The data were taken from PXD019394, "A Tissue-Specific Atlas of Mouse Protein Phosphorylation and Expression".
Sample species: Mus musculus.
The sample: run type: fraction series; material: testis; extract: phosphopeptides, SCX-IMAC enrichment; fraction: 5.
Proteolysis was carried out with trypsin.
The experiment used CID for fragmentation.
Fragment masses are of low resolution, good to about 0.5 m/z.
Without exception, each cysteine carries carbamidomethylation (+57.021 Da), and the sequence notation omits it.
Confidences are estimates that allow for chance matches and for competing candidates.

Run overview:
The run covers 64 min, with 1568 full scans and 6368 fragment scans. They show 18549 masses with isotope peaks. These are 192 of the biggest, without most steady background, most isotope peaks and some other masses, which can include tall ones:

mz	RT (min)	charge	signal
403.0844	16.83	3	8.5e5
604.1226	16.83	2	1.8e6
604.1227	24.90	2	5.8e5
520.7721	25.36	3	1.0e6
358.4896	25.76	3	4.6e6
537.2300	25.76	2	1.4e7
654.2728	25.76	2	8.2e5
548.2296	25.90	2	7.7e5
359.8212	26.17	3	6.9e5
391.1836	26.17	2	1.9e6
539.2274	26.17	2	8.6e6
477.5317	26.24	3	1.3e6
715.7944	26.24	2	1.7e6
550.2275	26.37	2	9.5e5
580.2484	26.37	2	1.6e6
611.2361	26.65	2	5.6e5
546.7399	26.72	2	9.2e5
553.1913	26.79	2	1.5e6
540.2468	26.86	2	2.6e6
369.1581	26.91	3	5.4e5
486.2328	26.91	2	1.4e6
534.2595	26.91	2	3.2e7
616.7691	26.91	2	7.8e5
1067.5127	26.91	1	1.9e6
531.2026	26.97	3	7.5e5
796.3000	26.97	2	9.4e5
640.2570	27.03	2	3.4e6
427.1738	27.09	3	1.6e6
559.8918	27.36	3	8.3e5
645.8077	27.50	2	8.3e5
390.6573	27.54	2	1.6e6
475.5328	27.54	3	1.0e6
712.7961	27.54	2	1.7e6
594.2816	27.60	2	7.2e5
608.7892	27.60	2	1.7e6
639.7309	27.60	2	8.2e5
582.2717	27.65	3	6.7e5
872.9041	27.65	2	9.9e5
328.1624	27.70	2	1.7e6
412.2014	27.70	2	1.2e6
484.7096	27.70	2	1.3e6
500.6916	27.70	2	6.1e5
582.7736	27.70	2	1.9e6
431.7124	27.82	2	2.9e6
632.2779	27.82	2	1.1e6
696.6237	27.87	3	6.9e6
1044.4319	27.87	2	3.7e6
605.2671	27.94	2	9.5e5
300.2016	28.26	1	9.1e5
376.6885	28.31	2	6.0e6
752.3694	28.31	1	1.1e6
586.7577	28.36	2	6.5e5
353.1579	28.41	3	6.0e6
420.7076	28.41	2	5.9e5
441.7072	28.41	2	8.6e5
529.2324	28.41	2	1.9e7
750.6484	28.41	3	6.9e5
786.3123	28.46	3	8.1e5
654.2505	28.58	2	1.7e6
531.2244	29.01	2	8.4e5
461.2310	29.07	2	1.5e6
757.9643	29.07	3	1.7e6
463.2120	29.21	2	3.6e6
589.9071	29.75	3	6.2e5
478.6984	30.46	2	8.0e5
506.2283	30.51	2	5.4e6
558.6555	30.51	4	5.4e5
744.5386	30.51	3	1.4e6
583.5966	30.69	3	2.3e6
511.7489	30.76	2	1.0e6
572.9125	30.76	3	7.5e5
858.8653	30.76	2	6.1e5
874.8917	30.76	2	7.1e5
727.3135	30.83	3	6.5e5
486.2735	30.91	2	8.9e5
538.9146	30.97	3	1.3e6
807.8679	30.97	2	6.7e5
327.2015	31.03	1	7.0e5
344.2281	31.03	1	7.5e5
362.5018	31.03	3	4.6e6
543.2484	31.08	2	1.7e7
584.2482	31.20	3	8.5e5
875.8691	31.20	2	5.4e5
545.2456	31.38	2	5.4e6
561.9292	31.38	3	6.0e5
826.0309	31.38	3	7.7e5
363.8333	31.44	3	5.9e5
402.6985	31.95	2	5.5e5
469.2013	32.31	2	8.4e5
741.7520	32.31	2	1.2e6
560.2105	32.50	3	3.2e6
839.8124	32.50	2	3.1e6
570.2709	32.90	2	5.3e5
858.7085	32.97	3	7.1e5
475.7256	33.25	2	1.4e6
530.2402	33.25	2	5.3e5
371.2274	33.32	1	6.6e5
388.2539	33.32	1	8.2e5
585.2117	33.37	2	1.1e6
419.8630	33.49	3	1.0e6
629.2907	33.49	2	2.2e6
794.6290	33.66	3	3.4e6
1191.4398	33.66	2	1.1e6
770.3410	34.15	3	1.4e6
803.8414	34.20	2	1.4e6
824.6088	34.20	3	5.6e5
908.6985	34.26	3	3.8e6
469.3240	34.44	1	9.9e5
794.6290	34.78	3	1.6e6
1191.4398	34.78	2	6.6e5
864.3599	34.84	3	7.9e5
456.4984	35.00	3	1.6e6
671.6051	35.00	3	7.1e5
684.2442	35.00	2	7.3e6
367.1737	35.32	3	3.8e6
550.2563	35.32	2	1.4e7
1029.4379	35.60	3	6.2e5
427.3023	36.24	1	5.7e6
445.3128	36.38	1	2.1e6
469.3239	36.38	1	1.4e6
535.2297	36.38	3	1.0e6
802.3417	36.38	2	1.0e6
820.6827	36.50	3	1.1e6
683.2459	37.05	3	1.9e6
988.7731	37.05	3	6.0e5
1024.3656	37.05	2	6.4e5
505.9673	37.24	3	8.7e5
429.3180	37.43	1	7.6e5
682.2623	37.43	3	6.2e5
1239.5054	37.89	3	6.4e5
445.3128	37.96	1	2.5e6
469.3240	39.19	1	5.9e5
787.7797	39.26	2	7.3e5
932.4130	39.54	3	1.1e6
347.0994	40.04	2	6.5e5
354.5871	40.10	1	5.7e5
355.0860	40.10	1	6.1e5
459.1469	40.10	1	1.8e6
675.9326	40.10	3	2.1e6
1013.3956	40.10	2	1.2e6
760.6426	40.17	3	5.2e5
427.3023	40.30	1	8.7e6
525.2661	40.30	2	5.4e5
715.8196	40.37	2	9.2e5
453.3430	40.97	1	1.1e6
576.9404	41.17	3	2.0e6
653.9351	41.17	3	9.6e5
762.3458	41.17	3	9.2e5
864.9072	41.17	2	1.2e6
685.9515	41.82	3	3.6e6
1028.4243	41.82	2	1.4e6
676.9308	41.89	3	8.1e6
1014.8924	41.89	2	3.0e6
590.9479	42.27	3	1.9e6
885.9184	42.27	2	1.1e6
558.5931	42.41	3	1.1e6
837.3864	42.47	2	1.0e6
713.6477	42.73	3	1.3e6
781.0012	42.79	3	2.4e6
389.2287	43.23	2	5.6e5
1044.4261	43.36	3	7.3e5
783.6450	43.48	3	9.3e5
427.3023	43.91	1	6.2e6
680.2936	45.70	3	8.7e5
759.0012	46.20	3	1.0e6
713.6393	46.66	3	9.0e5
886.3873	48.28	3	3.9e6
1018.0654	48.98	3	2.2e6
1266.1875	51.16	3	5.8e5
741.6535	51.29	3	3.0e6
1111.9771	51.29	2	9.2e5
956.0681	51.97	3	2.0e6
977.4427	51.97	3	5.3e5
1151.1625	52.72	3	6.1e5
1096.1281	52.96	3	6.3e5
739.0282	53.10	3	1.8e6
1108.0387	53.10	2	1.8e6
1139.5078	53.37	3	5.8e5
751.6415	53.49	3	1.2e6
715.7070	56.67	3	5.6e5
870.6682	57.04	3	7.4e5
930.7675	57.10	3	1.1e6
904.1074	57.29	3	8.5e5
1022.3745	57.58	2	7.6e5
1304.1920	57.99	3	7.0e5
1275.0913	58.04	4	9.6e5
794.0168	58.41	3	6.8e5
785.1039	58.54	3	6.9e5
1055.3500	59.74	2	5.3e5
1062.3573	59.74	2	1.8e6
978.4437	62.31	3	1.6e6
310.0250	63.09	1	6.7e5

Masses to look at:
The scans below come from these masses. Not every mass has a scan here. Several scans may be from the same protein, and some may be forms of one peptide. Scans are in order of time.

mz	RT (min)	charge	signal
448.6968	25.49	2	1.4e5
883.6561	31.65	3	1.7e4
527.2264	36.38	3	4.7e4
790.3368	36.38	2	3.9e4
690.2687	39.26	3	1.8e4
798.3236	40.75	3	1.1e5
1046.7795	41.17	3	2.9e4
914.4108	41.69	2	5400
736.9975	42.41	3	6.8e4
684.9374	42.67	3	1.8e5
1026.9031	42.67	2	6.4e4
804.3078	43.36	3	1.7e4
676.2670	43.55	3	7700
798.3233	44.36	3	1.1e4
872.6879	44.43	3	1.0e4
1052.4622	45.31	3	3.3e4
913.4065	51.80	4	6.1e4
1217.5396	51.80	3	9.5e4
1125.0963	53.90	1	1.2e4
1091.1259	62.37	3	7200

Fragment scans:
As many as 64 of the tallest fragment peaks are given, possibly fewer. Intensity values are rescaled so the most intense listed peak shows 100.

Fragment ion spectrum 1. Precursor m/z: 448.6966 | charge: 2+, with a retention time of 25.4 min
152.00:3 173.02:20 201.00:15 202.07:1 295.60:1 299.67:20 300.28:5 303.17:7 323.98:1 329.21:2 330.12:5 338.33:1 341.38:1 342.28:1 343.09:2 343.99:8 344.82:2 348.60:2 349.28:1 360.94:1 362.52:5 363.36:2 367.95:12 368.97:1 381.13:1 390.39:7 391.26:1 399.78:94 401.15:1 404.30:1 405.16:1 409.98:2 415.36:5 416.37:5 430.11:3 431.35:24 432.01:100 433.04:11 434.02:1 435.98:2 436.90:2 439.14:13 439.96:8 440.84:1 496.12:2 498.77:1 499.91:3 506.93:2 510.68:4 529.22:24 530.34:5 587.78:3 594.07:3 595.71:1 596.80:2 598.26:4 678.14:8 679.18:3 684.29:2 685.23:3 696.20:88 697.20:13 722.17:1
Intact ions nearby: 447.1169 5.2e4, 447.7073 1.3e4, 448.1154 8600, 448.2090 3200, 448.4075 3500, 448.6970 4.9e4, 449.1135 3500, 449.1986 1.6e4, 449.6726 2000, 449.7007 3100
Proposed peptide: SIS[Phospho]PEQR 0.90
Protein: Serine/threonine-protein kinase WNK4 (Wnk4, Q80UE6)
Fragment ions:
432.01 → y3
399.78 → precursor-H3PO4 2+
696.20 → y5
529.22 → y4
173.02 → a2
299.67 → y5-H3PO4 2+
201.00 → b2
697.20 → y5 M+1
367.95 → b3
433.04 → y3 M+1
678.14 → y5-H2O
303.17 → y2
530.34 → y4 M+1
598.26 → y5-H3PO4
594.07 → b5
348.60 → y5 2+
496.12 → b5-H3PO4
368.97 → b3 M+1

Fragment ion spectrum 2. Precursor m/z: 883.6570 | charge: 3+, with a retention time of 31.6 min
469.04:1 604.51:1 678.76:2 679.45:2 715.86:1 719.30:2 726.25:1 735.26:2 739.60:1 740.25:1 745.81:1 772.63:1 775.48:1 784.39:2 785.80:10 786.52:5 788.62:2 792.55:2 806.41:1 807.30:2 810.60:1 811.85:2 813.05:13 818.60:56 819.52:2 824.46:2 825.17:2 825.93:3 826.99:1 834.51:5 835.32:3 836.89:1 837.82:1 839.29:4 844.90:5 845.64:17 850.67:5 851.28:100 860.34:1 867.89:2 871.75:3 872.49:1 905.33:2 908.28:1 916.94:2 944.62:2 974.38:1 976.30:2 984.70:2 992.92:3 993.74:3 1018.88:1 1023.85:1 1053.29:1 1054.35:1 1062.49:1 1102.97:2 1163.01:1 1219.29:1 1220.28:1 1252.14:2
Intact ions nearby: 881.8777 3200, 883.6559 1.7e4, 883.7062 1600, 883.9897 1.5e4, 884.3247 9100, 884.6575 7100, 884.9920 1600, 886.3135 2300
Proposed peptide: S[Phospho]NESS[Phospho]PNHS[Phospho]LHNEAADDSQLEK 0.45 / SNES[Phospho]S[Phospho]PNHS[Phospho]LHNEAADDSQLEK 0.25 / S[Phospho]NES[Phospho]S[Phospho]PNHSLHNEAADDSQLEK 0.10 / S[Phospho]NES[Phospho]SPNHS[Phospho]LHNEAADDSQLEK 0.10
Localization is not certain.
Protein: Kinase D-interacting substrate of 220 kDa (Kidins220, E9Q9B7)
Fragment ions, taking the likeliest candidate:
851.28 → precursor-H3PO4 3+
818.60 → y14 2+
834.51 → y7
835.32 → y7 M+1
992.92 → y17 2+
719.30 → y6
788.62 → b13-H3PO4 2+
916.94 → b16-H3PO4 2+
976.30 → y9

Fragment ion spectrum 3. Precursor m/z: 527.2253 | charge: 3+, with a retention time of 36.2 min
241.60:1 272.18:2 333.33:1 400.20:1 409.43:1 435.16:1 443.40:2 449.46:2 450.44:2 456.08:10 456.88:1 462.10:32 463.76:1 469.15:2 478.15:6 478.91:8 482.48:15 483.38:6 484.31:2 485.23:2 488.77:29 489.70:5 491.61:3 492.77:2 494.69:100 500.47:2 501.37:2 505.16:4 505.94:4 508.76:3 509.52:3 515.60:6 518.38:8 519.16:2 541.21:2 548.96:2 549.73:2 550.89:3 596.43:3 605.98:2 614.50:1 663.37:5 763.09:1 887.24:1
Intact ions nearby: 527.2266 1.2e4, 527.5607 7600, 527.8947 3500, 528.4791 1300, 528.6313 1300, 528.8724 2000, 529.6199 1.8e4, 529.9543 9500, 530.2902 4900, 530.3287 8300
Proposed peptide: SS[Phospho]PQHSLS[Phospho]NPLPR 0.40 / SS[Phospho]PQHS[Phospho]LSNPLPR 0.35 / S[Phospho]SPQHS[Phospho]LSNPLPR 0.10 / S[Phospho]SPQHSLS[Phospho]NPLPR 0.10
Localization is not certain.
Protein: Isoform 2 of Serine/threonine-protein kinase tousled-like 2 (Tlk2, O55047-2)
Fragment ions, taking the likeliest candidate:
494.69 → precursor-H3PO4 3+
462.10 → b4-H2O
482.48 → y4 or y8 2+
663.37 → y11 2+
550.89 → y9 2+
596.43 → y5
272.18 → y2

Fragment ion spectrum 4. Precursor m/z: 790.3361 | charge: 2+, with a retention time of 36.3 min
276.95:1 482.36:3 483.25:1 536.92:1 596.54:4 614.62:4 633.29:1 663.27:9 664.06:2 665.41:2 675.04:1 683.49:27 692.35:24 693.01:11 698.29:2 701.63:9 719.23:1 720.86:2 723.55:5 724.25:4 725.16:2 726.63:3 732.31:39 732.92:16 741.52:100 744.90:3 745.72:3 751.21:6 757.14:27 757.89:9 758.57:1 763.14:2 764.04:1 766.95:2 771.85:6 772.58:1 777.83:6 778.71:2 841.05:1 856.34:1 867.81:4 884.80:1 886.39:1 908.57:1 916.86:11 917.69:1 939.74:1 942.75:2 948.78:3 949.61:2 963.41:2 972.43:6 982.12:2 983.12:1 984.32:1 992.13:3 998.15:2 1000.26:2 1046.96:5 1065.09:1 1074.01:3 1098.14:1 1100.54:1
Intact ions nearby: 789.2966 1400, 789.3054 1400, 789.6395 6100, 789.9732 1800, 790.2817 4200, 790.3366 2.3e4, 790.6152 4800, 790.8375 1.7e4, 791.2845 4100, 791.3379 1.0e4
Proposed peptide: SS[Phospho]PQHSLS[Phospho]NPLPR 0.55 / S[Phospho]SPQHSLS[Phospho]NPLPR 0.20 / SS[Phospho]PQHS[Phospho]LSNPLPR 0.15 / S[Phospho]SPQHS[Phospho]LSNPLPR 0.05
Localization is not certain.
Protein: Isoform 2 of Serine/threonine-protein kinase tousled-like 2 (Tlk2, O55047-2)
Fragment ions, taking the likeliest candidate:
741.52 → precursor-H3PO4 2+
663.27 → y11 2+
596.54 → y5
482.36 → y4
665.41 → y6-H3PO4
886.39 → b8-H3PO4
483.25 → y4 M+1

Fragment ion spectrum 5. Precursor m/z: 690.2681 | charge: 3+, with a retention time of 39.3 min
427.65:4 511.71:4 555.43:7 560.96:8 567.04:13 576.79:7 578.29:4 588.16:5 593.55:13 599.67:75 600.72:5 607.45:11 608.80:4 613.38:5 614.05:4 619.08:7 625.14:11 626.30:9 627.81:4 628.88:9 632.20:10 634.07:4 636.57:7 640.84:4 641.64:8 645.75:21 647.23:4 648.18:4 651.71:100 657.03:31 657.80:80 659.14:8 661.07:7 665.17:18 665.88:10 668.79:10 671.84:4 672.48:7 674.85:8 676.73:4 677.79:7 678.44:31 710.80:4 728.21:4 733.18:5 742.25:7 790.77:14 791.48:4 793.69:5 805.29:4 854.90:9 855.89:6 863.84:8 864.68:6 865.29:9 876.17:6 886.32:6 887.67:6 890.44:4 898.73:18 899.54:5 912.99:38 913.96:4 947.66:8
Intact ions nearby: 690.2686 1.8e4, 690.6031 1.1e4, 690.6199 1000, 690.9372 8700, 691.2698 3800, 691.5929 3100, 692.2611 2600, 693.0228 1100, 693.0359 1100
Proposed peptide: SSS[Phospho]M[Oxidation]SSIDLVS[Phospho]ASDDVHR 0.10 / S[Phospho]SSM[Oxidation]SSIDLVS[Phospho]ASDDVHR 0.10 / S[Phospho]SSM[Oxidation]SS[Phospho]IDLVSASDDVHR 0.10 / S[Phospho]SSM[Oxidation]S[Phospho]SIDLVSASDDVHR 0.10
Localization is not certain.
Protein: Ceramide transfer protein (Cert1, Q9EQG9), if the peptide is right
Fragment ions, taking the likeliest candidate:
657.80 → precursor-H3PO4 3+
678.44 → b7-H3PO4
898.73 → b17-H3PO4 2+ or y16-H3PO4 2+
790.77 → y14 2+
665.88 → b13-H3PO4 2+

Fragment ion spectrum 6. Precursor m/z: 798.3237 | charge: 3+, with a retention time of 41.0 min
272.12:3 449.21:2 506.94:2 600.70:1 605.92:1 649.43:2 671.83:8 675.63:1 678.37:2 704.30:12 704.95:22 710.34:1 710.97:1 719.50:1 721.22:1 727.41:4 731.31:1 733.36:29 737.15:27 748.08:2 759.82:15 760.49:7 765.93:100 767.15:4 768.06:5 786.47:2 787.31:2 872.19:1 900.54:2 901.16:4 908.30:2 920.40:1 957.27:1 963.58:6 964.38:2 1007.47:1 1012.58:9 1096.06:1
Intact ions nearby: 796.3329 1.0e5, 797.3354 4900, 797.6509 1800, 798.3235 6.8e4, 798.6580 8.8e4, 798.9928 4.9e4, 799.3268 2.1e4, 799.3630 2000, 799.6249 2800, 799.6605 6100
Proposed peptide: S[Phospho]PSEIS[Phospho]VHVGIDDTSRNS[Phospho]PR 0.50 / S[Phospho]PSEIS[Phospho]VHVGIDDTS[Phospho]RNSPR 0.10 / S[Phospho]PS[Phospho]EISVHVGIDDTSRNS[Phospho]PR 0.10 / SPS[Phospho]EIS[Phospho]VHVGIDDTSRNS[Phospho]PR 0.05
Localization is not certain.
Protein: Copper-transporting ATPase 1 (Atp7a, Q64430), if the peptide is right
Fragment ions, taking the likeliest candidate:
765.93 → precursor-H3PO4 3+
733.36 → a6
737.15 → y19-NH3 3+ or y19-H2O 3+
768.06 → y14-H3PO4 2+
272.12 → y2
449.21 → y7 2+
506.94 → y8 2+
649.43 → y11 2+

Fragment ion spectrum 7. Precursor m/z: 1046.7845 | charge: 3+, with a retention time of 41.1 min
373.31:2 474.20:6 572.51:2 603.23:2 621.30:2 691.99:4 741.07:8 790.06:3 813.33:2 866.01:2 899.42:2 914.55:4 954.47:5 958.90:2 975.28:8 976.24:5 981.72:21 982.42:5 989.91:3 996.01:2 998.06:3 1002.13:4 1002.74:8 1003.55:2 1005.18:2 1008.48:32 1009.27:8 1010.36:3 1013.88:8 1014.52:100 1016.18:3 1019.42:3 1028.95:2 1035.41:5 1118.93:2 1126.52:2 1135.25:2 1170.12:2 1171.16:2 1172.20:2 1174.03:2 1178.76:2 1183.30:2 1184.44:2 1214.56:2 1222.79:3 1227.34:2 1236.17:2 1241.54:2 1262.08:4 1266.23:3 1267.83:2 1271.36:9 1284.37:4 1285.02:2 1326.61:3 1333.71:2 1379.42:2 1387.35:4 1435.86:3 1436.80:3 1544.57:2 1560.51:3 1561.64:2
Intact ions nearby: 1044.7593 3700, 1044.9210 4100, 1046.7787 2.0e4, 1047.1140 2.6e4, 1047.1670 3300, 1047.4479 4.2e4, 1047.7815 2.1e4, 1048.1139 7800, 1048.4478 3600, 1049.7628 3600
Proposed peptide: GPLNSESSNQSLCSVGS[Phospho]LS[Phospho]DKEVETPEK 0.70 / GPLNSESSNQSLCS[Phospho]VGSLS[Phospho]DKEVETPEK 0.15
Localization is not certain.
Protein: Isoform 2 of Serine/threonine-protein kinase tousled-like 2 (Tlk2, O55047-2) (or a close relative)
Fragment ions, taking the likeliest candidate:
1271.36 → y22 2+
741.07 → y13-H3PO4 2+
1013.88 → y18-H3PO4 2+
474.20 → y4
1284.37 → b24-H3PO4 2+
1387.35 → y25-H3PO4 2+
1019.42 → y17 2+
1241.54 → y10
1170.12 → b22-H3PO4 2+
572.51 → y10-H3PO4 2+
1178.76 → y21-H3PO4 2+
621.30 → y10 2+
373.31 → y3
1214.56 → b12

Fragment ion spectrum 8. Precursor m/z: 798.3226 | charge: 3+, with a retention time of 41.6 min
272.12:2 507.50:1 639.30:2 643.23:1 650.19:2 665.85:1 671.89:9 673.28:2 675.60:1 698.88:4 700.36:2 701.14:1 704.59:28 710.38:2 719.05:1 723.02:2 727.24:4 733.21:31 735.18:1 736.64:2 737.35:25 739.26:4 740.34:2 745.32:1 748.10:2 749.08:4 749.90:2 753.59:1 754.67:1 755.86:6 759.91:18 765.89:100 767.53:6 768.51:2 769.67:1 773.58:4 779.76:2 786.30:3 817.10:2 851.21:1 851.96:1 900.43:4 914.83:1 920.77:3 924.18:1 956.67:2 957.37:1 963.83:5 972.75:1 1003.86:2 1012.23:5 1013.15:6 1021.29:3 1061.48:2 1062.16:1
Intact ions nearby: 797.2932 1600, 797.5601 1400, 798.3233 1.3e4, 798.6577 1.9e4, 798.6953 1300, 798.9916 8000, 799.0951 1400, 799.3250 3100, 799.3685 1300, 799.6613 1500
Proposed peptide: S[Phospho]PSEIS[Phospho]VHVGIDDTSRNS[Phospho]PR 0.65 / S[Phospho]PSEIS[Phospho]VHVGIDDTS[Phospho]RNSPR 0.10 / SPS[Phospho]EIS[Phospho]VHVGIDDTSRNS[Phospho]PR 0.10
Localization is not certain.
Protein: Copper-transporting ATPase 1 (Atp7a, Q64430)
Fragment ions, taking the likeliest candidate:
765.89 → precursor-H3PO4 3+
733.21 → a6
704.59 → y18-H2O 3+
767.53 → y13 2+
749.08 → b13 2+
900.43 → y15 2+
698.88 → y12 2+
920.77 → b16 2+
1021.29 → y17 2+
817.10 → y14 2+

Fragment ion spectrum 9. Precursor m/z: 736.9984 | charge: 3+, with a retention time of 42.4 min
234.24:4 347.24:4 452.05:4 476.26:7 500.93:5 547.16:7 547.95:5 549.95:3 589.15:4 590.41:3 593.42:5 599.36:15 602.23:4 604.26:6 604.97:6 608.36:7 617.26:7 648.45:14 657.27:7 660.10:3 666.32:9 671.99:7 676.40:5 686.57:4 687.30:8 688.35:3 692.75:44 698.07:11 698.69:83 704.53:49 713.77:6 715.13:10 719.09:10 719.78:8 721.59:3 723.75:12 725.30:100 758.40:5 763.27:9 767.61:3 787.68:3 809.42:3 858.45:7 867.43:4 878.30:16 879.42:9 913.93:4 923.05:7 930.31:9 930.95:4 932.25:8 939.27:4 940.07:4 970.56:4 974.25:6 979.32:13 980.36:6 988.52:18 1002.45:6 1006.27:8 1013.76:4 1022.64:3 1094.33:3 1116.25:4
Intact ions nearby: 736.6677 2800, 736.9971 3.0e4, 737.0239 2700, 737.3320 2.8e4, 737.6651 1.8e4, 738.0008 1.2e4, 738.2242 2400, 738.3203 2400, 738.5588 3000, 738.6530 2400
Proposed peptide: RT[Phospho]PSLS[Phospho]SLNSQDSSIEISK 0.25 / RT[Phospho]PSLSS[Phospho]LNSQDSSIEISK 0.20 / RT[Phospho]PS[Phospho]LSSLNSQDSSIEISK 0.15 / RTPS[Phospho]LS[Phospho]SLNSQDSSIEISK 0.15
Localization is not certain.
Protein: Kinase D-interacting substrate of 220 kDa (Kidins220, E9Q9B7), if the peptide is right
Fragment ions, taking the likeliest candidate:
704.53 → precursor-H3PO4 3+
988.52 → b17 2+
878.30 → y8
979.32 → b17-H2O 2+
723.75 → b12 2+
715.13 → b12-NH3 2+ or b12-H2O 2+
666.32 → b11 2+
763.27 → y7
879.42 → y8 M+1
932.25 → b16 2+
1006.27 → y9
476.26 → y4
547.16 → y10 2+
1002.45 → b8
604.26 → y11 2+
676.40 → y6
347.24 → y3
589.15 → y5
939.27 → b17-H3PO4 2+
602.23 → b10 2+
867.43 → b15 2+
1116.25 → b9
787.68 → y14 2+

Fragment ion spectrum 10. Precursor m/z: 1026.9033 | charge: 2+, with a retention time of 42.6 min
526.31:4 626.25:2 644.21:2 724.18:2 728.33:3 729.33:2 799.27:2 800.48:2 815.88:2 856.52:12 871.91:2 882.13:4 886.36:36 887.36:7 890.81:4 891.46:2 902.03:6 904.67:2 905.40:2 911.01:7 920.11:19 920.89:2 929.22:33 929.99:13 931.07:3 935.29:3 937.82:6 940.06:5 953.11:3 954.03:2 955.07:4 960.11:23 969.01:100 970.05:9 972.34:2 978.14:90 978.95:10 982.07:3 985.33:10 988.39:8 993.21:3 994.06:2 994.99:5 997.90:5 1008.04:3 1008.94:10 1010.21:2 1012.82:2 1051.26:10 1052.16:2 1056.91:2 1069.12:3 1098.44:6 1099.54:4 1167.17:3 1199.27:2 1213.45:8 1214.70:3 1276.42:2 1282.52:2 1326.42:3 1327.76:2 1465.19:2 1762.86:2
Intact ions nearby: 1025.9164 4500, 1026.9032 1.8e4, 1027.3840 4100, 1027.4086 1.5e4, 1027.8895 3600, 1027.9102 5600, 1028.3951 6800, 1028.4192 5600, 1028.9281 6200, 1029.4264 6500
Proposed peptide: SSS[Phospho]MSS[Phospho]IDLVSASDDVHR 0.30 / SSS[Phospho]MS[Phospho]SIDLVSASDDVHR 0.25 / S[Phospho]SSMSS[Phospho]IDLVSASDDVHR 0.15 / S[Phospho]SSMS[Phospho]SIDLVSASDDVHR 0.15
Localization is not certain.
Protein: Ceramide transfer protein (Cert1, Q9EQG9)
Fragment ions, taking the likeliest candidate:
978.14 → precursor-H3PO4 2+
886.36 → y8
856.52 → y15 2+
985.33 → y9
1213.45 → y11
887.36 → y8 M+1
1098.44 → y10
955.07 → b8
1099.54 → y10 M+1
526.31 → y4
1167.17 → b10
728.33 → y6
1326.42 → y12
799.27 → y7
729.33 → y6 M+1

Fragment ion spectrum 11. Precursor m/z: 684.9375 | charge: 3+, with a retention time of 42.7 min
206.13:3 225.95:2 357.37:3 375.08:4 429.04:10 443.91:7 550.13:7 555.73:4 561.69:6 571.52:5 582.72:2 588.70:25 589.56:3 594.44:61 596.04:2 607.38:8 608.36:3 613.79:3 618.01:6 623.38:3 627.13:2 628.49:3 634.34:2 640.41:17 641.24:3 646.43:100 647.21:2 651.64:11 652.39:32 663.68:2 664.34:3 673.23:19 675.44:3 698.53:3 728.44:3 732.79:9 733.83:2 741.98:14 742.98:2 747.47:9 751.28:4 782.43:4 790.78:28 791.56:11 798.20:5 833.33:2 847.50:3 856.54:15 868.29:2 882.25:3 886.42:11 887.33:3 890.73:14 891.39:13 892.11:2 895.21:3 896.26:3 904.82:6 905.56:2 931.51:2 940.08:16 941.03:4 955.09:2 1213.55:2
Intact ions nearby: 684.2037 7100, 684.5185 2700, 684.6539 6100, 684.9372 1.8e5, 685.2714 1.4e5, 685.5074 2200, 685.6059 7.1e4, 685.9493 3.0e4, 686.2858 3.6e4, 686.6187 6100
Proposed peptide: SSS[Phospho]MSS[Phospho]IDLVSASDDVHR 0.35 / SSSMS[Phospho]S[Phospho]IDLVSASDDVHR 0.35 / S[Phospho]SSMSS[Phospho]IDLVSASDDVHR 0.15 / SS[Phospho]SMSS[Phospho]IDLVSASDDVHR 0.10
Localization is not certain.
Protein: Ceramide transfer protein (Cert1, Q9EQG9)
Fragment ions, taking the likeliest candidate:
594.44 → y16-H3PO4 3+
652.39 → precursor-H3PO4 3+
790.78 → y14 2+
940.08 → y16 2+ or b17 2+
856.54 → y15 2+
890.73 → b17-H3PO4 2+ or y16-H3PO4 2+
741.98 → y14-H3PO4 2+
886.42 → y8
747.47 → y13 2+
607.38 → y11 2+
375.08 → b4-H3PO4
887.33 → y8 M+1
206.13 → y3 2+
728.44 → y6
1213.55 → y11

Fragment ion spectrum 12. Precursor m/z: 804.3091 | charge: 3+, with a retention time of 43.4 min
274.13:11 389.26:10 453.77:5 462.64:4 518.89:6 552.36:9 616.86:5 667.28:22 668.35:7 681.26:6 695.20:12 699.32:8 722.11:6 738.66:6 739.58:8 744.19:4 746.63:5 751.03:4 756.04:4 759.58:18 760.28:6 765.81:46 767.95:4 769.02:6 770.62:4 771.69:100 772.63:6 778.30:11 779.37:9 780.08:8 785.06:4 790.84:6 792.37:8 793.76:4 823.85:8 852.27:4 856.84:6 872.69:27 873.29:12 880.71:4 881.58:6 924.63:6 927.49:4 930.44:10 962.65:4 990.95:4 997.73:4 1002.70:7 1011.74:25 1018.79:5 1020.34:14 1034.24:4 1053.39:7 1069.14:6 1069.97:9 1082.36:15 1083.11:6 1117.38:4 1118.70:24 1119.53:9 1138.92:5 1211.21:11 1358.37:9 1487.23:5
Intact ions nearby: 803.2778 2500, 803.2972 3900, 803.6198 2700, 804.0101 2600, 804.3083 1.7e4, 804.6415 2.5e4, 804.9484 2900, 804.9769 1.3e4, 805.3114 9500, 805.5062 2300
Proposed peptide: T[Phospho]PEELEDDSDFEQEDYDVR 0.60 / TPEELEDDS[Phospho]DFEQEDYDVR 0.40
Localization is not certain.
Protein: Catenin alpha-2 (Ctnna2, Q61301)
Fragment ions, taking the likeliest candidate:
771.69 → precursor-H3PO4 3+
872.69 → b14 2+ or y14-H2O 2+
1011.74 → b16 2+
1118.70 → b18 2+
667.28 → y5
759.58 → y12 2+ or b13-H3PO4 2+
1020.34 → b17-H3PO4 2+
695.20 → b12-H3PO4 2+
1211.21 → b10
274.13 → y2
778.30 → y6-H2O
930.44 → b15 2+
389.26 → y3
552.36 → y4 or b5-H3PO4
1358.37 → b11
823.85 → b14-H3PO4 2+
668.35 → y5 M+1
1053.39 → y8
681.26 → b6-H3PO4
744.19 → b12 2+
462.64 → y7 2+

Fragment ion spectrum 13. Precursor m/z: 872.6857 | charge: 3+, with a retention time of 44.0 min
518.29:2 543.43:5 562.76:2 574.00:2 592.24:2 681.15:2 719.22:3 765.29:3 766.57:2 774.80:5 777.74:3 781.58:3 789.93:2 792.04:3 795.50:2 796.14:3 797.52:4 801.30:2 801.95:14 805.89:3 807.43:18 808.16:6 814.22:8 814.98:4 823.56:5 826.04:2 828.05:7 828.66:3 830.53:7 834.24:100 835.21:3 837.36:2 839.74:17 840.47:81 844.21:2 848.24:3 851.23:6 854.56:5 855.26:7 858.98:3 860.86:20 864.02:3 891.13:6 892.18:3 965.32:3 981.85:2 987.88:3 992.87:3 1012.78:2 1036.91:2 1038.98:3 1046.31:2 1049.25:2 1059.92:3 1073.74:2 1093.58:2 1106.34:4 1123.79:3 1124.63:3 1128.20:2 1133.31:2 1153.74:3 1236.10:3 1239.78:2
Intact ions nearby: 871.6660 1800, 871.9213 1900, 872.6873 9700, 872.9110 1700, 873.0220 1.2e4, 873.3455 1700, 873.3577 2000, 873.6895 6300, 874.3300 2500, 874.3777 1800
Proposed peptide: HGS[Phospho]MVSLVSGAS[Phospho]GYSATSTSS[Phospho]FKK 0.15 / HGS[Phospho]MVSLVSGAS[Phospho]GYSATSTS[Phospho]SFKK 0.15 / HGS[Phospho]MVSLVS[Phospho]GASGYSATSTS[Phospho]SFKK 0.10 / HGS[Phospho]MVSLVSGAS[Phospho]GYSATS[Phospho]TSSFKK 0.10
Localization is not certain.
Protein: Ceramide transfer protein (Cert1, Q9EQG9), if the peptide is right
Fragment ions, taking the likeliest candidate:
840.47 → precursor-H3PO4 3+
801.95 → y22-H2O 3+
814.22 → y16-H3PO4 2+
828.05 → b17-H3PO4 2+
592.24 → b5

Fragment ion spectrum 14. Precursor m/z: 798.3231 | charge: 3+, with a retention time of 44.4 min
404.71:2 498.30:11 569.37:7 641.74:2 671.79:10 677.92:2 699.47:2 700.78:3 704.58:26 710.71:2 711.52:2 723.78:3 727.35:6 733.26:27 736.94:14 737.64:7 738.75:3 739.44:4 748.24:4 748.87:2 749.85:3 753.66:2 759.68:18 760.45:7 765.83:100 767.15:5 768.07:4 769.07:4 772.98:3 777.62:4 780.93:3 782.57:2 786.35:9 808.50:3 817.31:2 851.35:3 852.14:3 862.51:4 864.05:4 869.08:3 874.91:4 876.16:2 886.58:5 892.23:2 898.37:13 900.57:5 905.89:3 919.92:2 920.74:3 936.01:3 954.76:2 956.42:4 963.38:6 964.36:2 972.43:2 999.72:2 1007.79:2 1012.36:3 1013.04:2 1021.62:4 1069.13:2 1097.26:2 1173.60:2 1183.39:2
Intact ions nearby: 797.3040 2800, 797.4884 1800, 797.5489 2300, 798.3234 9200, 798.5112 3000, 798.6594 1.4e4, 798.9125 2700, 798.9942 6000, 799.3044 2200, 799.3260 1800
Proposed peptide: S[Phospho]PSEIS[Phospho]VHVGIDDTSRNS[Phospho]PR 0.45 / S[Phospho]PSEISVHVGIDDTS[Phospho]RNS[Phospho]PR 0.10 / S[Phospho]PSEIS[Phospho]VHVGIDDTS[Phospho]RNSPR 0.05 / SPS[Phospho]EIS[Phospho]VHVGIDDTSRNS[Phospho]PR 0.05
Localization is not certain.
Protein: Copper-transporting ATPase 1 (Atp7a, Q64430), if the peptide is right
Fragment ions, taking the likeliest candidate:
765.83 → precursor-H3PO4 3+
733.26 → a6
704.58 → y18-H2O 3+
900.57 → y15 2+
1021.62 → y17 2+
748.87 → b13 2+

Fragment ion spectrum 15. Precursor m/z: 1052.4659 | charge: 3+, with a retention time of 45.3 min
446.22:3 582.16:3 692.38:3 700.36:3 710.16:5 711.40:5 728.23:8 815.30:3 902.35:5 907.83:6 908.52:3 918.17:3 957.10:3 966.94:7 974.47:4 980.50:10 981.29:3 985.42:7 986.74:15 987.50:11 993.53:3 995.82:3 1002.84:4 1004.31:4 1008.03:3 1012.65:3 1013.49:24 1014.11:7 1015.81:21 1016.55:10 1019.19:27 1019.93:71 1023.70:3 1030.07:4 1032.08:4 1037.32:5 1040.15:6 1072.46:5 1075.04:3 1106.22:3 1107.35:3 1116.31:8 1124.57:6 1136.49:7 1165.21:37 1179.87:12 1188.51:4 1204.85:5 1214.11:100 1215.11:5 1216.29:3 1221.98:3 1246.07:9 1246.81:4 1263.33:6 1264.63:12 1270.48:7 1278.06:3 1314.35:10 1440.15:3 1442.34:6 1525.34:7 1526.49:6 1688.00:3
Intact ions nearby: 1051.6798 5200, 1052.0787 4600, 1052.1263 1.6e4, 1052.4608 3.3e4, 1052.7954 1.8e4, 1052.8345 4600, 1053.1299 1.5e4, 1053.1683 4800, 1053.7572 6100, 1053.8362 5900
Proposed peptide: LASGAQSIPADIPAHAEGPS[Phospho]S[Phospho]EEEGFAVEK via the M+1 peak 0.99
Protein: Coordinator of PRMT5 and differentiation stimulator (Coprs, Q9CQ13)
Fragment ions:
1214.11 → y22 2+
1019.93 → precursor-H3PO4 3+
1165.21 → y21 2+
1015.81 → y18 2+
1264.63 → a14
1179.87 → b23-NH3 2+ or b23-H2O 2+
1314.35 → y24 2+
1116.31 → y21-H3PO4 2+
728.23 → b8
1270.48 → y23 2+
1525.34 → y13
1124.57 → b12
1526.49 → y13 M+1
1072.46 → y19 2+
710.16 → b8-H2O
1037.32 → y9
1188.51 → b23 2+
918.17 → y17-H3PO4 2+
446.22 → y4
1107.35 → b12-NH3
815.30 → b17 2+
1440.15 → b28 2+
1075.04 → b22-H3PO4 2+

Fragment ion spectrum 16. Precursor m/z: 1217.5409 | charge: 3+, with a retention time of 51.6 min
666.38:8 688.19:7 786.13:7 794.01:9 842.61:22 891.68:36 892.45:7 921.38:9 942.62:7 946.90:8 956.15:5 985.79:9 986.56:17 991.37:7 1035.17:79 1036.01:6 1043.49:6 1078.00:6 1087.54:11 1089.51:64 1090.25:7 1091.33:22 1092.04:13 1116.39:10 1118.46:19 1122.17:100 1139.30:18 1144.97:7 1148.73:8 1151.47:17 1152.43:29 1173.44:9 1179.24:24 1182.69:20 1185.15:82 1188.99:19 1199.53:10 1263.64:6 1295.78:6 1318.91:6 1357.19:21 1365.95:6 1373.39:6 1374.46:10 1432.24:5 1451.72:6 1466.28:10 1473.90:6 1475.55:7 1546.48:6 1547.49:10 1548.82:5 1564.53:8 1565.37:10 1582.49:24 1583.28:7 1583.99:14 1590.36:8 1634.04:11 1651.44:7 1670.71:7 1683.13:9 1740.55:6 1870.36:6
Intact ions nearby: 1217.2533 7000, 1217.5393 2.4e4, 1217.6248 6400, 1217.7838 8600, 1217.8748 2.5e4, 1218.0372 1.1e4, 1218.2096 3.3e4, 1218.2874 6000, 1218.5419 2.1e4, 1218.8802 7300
Proposed peptide: EASPPGGSSEESQLLISAEPIVVS[Phospho]S[Phospho]DEEGPVEHK 0.90
Protein: Sentrin-specific protease 7 (Senp7, Q8BUH8)
Fragment ions:
1122.17 → y31 3+
1185.15 → precursor-H3PO4 3+
1035.17 → y18 2+
1089.51 → y30 3+ or y31-H3PO4 3+
891.68 → y15 2+
1091.33 → y19 2+
1087.54 → a12
1634.04 → y30 2+
1374.46 → y12-H3PO4
794.01 → y14-H3PO4 2+
666.38 → y6
942.62 → y17-H3PO4 2+
991.37 → y17 2+
1090.25 → b22 2+
1451.72 → b15-H2O
1373.39 → y11
1432.24 → y25-H2O 2+
956.15 → y16 2+

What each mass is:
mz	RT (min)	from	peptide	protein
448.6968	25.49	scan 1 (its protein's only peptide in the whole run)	SIS[Phospho]PEQR	Wnk4 (rests on one peptide)
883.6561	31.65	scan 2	S[Phospho]NESS[Phospho]PNHS[Phospho]LHNEAADDSQLEK (site uncertain)	Kidins220
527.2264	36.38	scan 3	SS[Phospho]PQHSLS[Phospho]NPLPR (site uncertain)	Tlk2
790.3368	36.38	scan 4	SS[Phospho]PQHSLS[Phospho]NPLPR (site uncertain)	Tlk2
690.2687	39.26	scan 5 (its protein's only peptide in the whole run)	SSS[Phospho]M[Oxidation]SSIDLVS[Phospho]ASDDVHR (only a guess)	Cert1, if the peptide is right (rests on one peptide)
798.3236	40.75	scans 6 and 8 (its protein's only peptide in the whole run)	S[Phospho]PSEIS[Phospho]VHVGIDDTSRNS[Phospho]PR (site uncertain)	Atp7a (rests on one peptide)
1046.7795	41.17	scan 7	GPLNSESSNQSLCSVGS[Phospho]LS[Phospho]DKEVETPEK (site uncertain)	Tlk2 (or a close relative)
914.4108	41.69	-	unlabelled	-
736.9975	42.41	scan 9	RT[Phospho]PSLS[Phospho]SLNSQDSSIEISK (only a guess)	Kidins220, if the peptide is right
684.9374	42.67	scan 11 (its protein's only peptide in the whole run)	SSS[Phospho]MSS[Phospho]IDLVSASDDVHR (site uncertain)	Cert1 (rests on one peptide)
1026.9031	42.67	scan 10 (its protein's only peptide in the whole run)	SSS[Phospho]MSS[Phospho]IDLVSASDDVHR (site uncertain)	Cert1 (rests on one peptide)
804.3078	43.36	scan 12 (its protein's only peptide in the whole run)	T[Phospho]PEELEDDSDFEQEDYDVR (site uncertain)	Ctnna2 (rests on one peptide)
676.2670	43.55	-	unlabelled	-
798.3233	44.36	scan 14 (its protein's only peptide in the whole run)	S[Phospho]PSEIS[Phospho]VHVGIDDTSRNS[Phospho]PR (only a guess)	Atp7a, if the peptide is right (rests on one peptide)
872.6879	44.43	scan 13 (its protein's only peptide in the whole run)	HGS[Phospho]MVSLVSGAS[Phospho]GYSATSTSS[Phospho]FKK (only a guess)	Cert1, if the peptide is right (rests on one peptide)
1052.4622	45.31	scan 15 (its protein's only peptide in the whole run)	LASGAQSIPADIPAHAEGPS[Phospho]S[Phospho]EEEGFAVEK via the M+1 peak	Coprs (rests on one peptide)
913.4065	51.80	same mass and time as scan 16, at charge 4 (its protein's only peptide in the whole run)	EASPPGGSSEESQLLISAEPIVVS[Phospho]S[Phospho]DEEGPVEHK	Senp7 (rests on one peptide)
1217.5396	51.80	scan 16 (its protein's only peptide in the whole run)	EASPPGGSSEESQLLISAEPIVVS[Phospho]S[Phospho]DEEGPVEHK	Senp7 (rests on one peptide)
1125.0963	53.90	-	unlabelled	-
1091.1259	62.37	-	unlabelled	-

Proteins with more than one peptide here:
- Scans 3, 4 and 7: 2 peptides of Isoform 2 of Serine/threonine-protein kinase tousled-like 2 (Tlk2, O55047-2). These scans cover residues 28-55 and 110-122 of its 697 residues. 1 of the peptides could also come from a close relative.